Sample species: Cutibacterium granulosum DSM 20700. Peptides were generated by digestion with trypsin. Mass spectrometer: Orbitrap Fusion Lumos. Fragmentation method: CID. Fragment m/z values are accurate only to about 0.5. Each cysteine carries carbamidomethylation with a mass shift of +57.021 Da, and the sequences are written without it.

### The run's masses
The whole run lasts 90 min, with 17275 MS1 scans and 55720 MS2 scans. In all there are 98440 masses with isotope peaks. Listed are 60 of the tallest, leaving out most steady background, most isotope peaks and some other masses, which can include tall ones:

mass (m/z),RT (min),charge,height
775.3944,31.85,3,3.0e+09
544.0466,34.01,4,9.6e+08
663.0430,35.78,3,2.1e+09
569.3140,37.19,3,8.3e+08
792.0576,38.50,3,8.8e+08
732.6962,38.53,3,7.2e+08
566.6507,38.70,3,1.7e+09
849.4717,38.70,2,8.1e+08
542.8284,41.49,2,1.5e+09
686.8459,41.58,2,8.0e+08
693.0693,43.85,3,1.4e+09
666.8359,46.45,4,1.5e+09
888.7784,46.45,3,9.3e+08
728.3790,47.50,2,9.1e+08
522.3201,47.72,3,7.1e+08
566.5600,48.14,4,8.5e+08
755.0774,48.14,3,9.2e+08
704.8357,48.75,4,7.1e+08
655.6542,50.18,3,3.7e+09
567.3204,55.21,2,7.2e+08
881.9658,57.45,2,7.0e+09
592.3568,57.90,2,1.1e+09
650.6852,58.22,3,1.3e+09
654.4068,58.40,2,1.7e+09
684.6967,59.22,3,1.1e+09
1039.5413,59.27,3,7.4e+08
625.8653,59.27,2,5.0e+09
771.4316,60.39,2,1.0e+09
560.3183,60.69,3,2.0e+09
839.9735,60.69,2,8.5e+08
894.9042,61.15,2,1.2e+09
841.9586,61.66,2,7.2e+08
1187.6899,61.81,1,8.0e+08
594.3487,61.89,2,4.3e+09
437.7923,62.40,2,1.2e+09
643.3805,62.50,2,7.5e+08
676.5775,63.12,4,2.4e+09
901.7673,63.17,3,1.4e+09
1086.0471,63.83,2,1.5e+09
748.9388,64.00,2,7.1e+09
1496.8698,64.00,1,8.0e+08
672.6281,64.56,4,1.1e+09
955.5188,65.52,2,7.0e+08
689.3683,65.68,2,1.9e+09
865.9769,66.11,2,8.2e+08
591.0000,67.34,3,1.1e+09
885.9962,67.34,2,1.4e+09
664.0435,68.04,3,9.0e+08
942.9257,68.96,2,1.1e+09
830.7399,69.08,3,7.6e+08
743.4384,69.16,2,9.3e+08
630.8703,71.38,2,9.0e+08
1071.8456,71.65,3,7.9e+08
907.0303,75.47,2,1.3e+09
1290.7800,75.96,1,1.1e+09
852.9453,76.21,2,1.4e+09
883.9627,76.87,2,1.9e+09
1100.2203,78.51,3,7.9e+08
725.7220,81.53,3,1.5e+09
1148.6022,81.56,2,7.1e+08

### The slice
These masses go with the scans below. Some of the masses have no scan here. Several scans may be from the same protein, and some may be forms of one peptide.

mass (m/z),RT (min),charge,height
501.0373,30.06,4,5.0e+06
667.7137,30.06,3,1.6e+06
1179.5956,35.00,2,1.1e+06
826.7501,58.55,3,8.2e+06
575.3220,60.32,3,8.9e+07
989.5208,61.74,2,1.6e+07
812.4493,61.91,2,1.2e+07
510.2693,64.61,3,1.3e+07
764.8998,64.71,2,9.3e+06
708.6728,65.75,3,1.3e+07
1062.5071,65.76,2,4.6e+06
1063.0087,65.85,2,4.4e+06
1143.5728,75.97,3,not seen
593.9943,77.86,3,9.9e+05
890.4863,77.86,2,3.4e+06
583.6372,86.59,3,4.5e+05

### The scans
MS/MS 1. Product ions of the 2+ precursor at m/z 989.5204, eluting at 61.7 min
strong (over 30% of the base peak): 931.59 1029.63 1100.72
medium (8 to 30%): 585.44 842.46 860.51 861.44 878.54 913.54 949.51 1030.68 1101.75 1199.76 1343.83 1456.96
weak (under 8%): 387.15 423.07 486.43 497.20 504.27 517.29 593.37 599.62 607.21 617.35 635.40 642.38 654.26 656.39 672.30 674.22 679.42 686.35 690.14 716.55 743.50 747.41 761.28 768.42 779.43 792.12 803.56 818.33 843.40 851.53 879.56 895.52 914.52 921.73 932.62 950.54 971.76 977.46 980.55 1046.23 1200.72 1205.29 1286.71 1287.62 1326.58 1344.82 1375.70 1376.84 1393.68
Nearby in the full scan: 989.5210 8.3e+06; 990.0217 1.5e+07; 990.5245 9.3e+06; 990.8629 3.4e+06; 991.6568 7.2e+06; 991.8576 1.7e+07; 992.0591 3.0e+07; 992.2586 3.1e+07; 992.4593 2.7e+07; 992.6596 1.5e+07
Interpretation: GTYTVIGSVAPESMPVITR 0.99
From: Peptidyl-prolyl cis-trans isomerase B (H641_01923, U1FEA9)
Peak annotations:
1100.72,y10
1029.63,y9
931.59,b10-H2O
1030.68,y9 13C
860.51,b9-H2O
585.44,y5
1101.75,y10 13C
949.51,b10
1343.83,y13
878.54,b9
861.44,b9-H2O 13C
1199.76,y11
1456.96,y14
1393.68,b14
1344.82,y13 13C
803.56,y7
932.62,y8
504.27,b5-H2O
950.54,b10 13C
716.55,y6
1375.70,b14-H2O
617.35,b6-H2O
779.43,b8
635.40,b6
879.56,b9 13C
1200.72,y11 13C
1376.84,b14-H2O 13C
1286.71,y12

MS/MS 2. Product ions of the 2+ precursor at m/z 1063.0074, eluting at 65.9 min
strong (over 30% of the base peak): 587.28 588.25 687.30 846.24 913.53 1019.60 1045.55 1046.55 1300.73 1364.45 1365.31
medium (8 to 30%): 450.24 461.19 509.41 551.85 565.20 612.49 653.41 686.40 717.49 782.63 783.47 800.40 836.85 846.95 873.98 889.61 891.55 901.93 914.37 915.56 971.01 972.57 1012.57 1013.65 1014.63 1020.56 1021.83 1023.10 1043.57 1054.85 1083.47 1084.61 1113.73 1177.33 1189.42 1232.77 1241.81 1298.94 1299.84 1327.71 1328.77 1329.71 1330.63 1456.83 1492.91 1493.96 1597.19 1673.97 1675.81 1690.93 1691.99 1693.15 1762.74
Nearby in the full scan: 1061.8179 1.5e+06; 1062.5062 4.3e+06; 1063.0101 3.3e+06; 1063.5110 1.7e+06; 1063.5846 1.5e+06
Interpretation: SAFEPTYN[+0.9840]MAVNLVHSMGR 0.60; SAFEPTYNMAVN[+0.9840]LVHSMGR 0.10
From: RNA helicase (L860_03415, A0A9X5LU99), if the peptide is right
Peak annotations under the best match:
1019.60,y18++
913.53,y8
846.24,y15++
587.28,y5
686.40,y6
450.24,y4
1329.71,y12
1690.93,y15
914.37,y8 13C
1691.99,y15 13C
1675.81,b15
1330.63,y12 13C
1762.74,b16
1083.47,y10
1012.57,y9

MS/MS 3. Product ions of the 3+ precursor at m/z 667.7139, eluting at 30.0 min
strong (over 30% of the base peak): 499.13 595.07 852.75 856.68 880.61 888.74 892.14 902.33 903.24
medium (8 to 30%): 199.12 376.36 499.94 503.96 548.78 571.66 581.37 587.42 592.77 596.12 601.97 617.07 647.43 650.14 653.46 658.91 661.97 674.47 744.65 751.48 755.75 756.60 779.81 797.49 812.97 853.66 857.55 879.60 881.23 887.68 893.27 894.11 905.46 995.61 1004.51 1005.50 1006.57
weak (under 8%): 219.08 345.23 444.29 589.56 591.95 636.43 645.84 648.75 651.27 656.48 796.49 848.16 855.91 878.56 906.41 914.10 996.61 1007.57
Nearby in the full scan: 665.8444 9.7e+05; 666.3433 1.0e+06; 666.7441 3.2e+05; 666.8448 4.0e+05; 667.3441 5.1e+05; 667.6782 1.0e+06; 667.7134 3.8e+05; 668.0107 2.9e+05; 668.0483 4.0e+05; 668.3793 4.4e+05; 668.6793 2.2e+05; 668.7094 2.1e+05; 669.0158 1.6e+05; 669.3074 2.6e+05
Interpretation: VVVSEERPVPLSQHVAVR 0.99
From: RNA helicase (L860_03415, A0A9X5LU99)
Peak annotations:
902.33,y16++
852.75,y15++
503.96,y9++
661.97,p-H2O+++
601.97,y11++ or y16+++
581.37,y5
995.61,b9
744.65,y13++
199.12,b2
779.81,b14++
996.61,b9 13C
796.49,y7
878.56,b8-H2O
444.29,y4
914.10,b17++
345.23,y3

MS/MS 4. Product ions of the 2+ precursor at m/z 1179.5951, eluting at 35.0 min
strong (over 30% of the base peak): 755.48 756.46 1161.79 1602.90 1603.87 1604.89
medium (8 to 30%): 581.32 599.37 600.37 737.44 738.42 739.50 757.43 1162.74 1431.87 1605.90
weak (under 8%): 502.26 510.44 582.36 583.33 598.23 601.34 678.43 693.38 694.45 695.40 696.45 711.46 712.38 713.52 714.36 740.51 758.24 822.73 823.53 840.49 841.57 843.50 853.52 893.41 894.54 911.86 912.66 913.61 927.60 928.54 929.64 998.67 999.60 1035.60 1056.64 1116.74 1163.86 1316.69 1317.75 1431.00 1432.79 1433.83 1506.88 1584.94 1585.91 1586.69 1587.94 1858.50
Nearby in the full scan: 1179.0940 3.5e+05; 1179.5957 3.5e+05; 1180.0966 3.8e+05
Interpretation: KLVVEAVTASGEMDGDPRPTER picked at isotope +1 0.90
From: Valine--tRNA ligase (valS, A0A9X5LTV8)
Peak annotations:
755.48,y6
1602.90,b16
738.42,y6-NH3
737.44,y6-H2O
1431.00,b14
927.60,y8
928.54,y8 13C
998.67,b10
911.86,b9
1585.91,b16-NH3
502.26,y4
711.46,a7
840.49,b8
912.66,b9 13C
1584.94,b16-H2O
841.57,b8 13C

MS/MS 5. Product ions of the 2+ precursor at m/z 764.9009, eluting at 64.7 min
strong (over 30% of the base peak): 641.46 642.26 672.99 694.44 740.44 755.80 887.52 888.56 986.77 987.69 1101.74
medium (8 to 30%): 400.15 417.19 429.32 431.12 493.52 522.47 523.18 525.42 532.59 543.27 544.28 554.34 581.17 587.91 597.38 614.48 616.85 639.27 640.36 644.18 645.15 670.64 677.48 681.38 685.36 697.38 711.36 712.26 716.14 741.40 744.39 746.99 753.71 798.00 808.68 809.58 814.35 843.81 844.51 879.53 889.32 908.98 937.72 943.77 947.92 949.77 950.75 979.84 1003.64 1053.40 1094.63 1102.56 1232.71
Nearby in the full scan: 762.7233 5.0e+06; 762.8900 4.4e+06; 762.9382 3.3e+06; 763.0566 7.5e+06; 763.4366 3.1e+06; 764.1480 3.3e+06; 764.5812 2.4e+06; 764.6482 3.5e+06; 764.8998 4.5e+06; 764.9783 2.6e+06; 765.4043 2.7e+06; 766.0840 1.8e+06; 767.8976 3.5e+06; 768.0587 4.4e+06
Interpretation: ALGWDVFVSHLER 0.99
From: RNA helicase (L860_03415, A0A9X5LU99)
Peak annotations:
887.52,y7
641.46,y5
986.77,y8
672.99,y11++
755.80,p-H2O++
987.69,y8 13C
740.44,y6
1101.74,y9
1102.56,y9 13C
554.34,y4
417.19,y3
543.27,b5
525.42,b5-H2O
1094.63,b10-H2O
741.40,y6 13C

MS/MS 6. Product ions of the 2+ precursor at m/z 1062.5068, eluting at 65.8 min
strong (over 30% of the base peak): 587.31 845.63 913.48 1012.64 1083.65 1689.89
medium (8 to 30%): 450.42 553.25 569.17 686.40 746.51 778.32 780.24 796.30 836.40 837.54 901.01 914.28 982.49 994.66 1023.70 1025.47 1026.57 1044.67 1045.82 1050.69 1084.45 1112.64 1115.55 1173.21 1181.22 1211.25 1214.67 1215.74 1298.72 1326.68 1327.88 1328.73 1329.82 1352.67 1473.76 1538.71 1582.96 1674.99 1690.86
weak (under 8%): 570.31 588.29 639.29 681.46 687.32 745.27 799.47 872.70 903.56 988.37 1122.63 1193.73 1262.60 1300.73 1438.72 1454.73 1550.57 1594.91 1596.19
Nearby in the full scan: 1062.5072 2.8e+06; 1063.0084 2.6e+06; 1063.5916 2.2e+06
Interpretation: SAFEPTYNMAVNLVHSMGR 0.99
From: RNA helicase (L860_03415, A0A9X5LU99)
Peak annotations:
845.63,y15++
913.48,y8
587.31,y5
1083.65,y10
1689.89,y15
1012.64,y9
686.40,y6
450.42,y4
746.51,y13++
1674.99,b15
1214.67,y11
1328.73,y12
1690.86,y15 13C
914.28,y8 13C
1329.82,y12 13C
1112.64,b10
778.32,b7-H2O
1084.45,y10 13C
994.66,y9-H2O
901.01,y16-H2O++
1215.74,y11 13C
796.30,b7
1473.76,y13-H2O
588.29,y5 13C
799.47,y7
1438.72,b13
1193.73,b11-H2O
687.32,y6 13C

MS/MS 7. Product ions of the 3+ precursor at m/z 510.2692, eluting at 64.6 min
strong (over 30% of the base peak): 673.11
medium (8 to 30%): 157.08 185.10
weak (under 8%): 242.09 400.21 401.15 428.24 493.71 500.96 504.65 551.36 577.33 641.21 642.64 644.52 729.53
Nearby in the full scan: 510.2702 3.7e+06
Interpretation: ALGWDVFVSHLER 0.99
From: RNA helicase (L860_03415, A0A9X5LU99)
Peak annotations:
673.11,y11++
185.10,b2
157.08,a2 or y1-H2O
551.36,y9++
644.52,y10++
428.24,b4
242.09,b3

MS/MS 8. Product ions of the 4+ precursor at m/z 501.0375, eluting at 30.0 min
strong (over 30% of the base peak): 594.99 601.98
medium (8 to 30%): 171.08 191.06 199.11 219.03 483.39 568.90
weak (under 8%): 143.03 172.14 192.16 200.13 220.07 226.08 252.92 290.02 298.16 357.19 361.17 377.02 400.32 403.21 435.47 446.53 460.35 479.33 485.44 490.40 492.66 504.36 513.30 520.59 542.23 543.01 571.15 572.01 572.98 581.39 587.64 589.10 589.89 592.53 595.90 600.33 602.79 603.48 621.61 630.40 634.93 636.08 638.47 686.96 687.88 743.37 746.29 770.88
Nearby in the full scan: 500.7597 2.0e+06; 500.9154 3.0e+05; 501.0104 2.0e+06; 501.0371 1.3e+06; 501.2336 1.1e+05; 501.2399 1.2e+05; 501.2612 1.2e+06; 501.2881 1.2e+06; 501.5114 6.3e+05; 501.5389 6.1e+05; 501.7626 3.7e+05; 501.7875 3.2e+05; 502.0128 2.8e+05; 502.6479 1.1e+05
Interpretation: VVVSEERPVPLSQHVAVR 0.75
From: RNA helicase (L860_03415, A0A9X5LU99), if the peptide is right
Peak annotations:
601.98,y11++
199.11,b2
171.08,a2
568.90,y15+++
400.32,b7++
298.16,b3
603.48,b11++

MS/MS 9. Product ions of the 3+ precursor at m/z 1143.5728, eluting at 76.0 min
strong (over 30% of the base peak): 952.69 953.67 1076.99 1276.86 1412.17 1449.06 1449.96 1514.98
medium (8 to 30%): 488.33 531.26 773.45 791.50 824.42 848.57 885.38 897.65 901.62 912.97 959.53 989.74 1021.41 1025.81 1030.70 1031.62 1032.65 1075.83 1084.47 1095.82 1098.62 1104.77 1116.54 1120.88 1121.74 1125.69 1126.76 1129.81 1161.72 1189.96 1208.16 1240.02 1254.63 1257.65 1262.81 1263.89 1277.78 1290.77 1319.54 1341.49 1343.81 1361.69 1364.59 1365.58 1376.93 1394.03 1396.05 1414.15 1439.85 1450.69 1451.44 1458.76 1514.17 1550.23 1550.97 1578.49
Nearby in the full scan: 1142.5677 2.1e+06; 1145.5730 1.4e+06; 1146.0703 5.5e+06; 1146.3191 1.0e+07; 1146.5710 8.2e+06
Interpretation: unassigned

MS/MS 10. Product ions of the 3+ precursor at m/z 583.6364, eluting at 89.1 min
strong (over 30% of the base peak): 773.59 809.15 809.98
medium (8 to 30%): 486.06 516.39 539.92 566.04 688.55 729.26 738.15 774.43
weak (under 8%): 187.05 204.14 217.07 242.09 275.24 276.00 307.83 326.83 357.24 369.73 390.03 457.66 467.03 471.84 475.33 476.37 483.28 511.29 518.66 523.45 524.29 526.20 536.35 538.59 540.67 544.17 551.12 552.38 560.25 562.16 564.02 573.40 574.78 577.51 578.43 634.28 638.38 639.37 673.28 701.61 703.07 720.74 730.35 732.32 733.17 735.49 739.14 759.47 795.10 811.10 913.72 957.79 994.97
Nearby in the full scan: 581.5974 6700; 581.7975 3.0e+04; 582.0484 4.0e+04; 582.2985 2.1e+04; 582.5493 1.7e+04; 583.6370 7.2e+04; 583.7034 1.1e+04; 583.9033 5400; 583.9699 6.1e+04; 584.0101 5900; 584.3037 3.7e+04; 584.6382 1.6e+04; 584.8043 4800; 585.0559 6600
Interpretation: unknown

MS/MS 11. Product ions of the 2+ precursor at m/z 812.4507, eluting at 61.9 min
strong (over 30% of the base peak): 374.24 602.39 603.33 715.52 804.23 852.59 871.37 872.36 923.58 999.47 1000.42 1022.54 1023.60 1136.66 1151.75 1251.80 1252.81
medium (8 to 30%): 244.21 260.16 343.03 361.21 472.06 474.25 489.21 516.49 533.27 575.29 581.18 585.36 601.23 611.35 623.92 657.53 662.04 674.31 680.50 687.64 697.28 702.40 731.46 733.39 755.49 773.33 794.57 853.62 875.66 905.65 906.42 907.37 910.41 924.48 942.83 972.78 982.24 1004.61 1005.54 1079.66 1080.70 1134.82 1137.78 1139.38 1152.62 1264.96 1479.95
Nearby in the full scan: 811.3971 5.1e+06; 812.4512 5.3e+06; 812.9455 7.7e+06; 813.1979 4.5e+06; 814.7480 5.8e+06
Interpretation: unassigned

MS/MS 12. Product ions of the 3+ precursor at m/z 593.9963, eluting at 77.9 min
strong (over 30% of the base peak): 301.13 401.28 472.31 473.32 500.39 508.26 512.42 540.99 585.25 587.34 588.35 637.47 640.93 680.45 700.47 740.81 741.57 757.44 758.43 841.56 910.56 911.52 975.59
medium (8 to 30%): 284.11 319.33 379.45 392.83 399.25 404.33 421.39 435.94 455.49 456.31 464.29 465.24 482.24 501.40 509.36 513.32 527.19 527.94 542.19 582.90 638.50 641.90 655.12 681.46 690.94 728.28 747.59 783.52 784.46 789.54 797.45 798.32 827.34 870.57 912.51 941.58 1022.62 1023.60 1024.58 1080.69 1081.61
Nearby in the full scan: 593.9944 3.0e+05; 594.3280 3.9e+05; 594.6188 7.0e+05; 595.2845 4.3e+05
Interpretation: GPVWEEVILGLDPTVR 0.90
From: RNA helicase (L860_03415, A0A9X5LU99)
Peak annotations:
757.44,y7
472.31,y4
587.34,y5
910.56,b8
512.42,b9++
758.43,y7 13C
540.99,b10++
473.32,y4 13C
700.47,y6
588.35,y5 13C
911.52,b8 13C
1023.60,b9
797.45,b7
1080.69,b10
1081.61,b10 13C
435.94,y8++
655.12,b12++
870.57,y8
798.32,b7 13C
379.45,y7++
1024.58,b9 13C

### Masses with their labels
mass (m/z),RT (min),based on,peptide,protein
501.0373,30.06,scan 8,VVVSEERPVPLSQHVAVR (uncertain),"RNA helicase (A0A9X5LU99), if the peptide is right"
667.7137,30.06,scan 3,VVVSEERPVPLSQHVAVR,RNA helicase (A0A9X5LU99)
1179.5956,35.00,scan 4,KLVVEAVTASGEMDGDPRPTER picked at isotope +1,valS
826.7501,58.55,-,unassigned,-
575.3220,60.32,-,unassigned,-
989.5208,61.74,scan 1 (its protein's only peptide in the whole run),GTYTVIGSVAPESMPVITR,Peptidyl-prolyl cis-trans isomerase B (U1FEA9) (rests on one peptide)
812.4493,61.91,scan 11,unassigned,-
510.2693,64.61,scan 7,ALGWDVFVSHLER,RNA helicase (A0A9X5LU99)
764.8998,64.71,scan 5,ALGWDVFVSHLER,RNA helicase (A0A9X5LU99)
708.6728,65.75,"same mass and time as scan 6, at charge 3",SAFEPTYNMAVNLVHSMGR,RNA helicase (A0A9X5LU99)
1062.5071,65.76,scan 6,SAFEPTYNMAVNLVHSMGR,RNA helicase (A0A9X5LU99)
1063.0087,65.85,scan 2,SAFEPTYN[+0.9840]MAVNLVHSMGR (uncertain),"RNA helicase (A0A9X5LU99), if the peptide is right"
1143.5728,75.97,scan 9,unassigned,-
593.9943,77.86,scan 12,GPVWEEVILGLDPTVR,RNA helicase (A0A9X5LU99)
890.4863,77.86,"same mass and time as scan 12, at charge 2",GPVWEEVILGLDPTVR,RNA helicase (A0A9X5LU99)
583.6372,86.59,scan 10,unassigned,-

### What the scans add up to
- Scans 3, 5, 6, 7 and 12: 4 peptides of RNA helicase (L860_03415, A0A9X5LU99). These scans cover residues 142-157, 184-201, 369-381 and 492-510 of its 944 residues. Scans 2 and 8 may belong here too.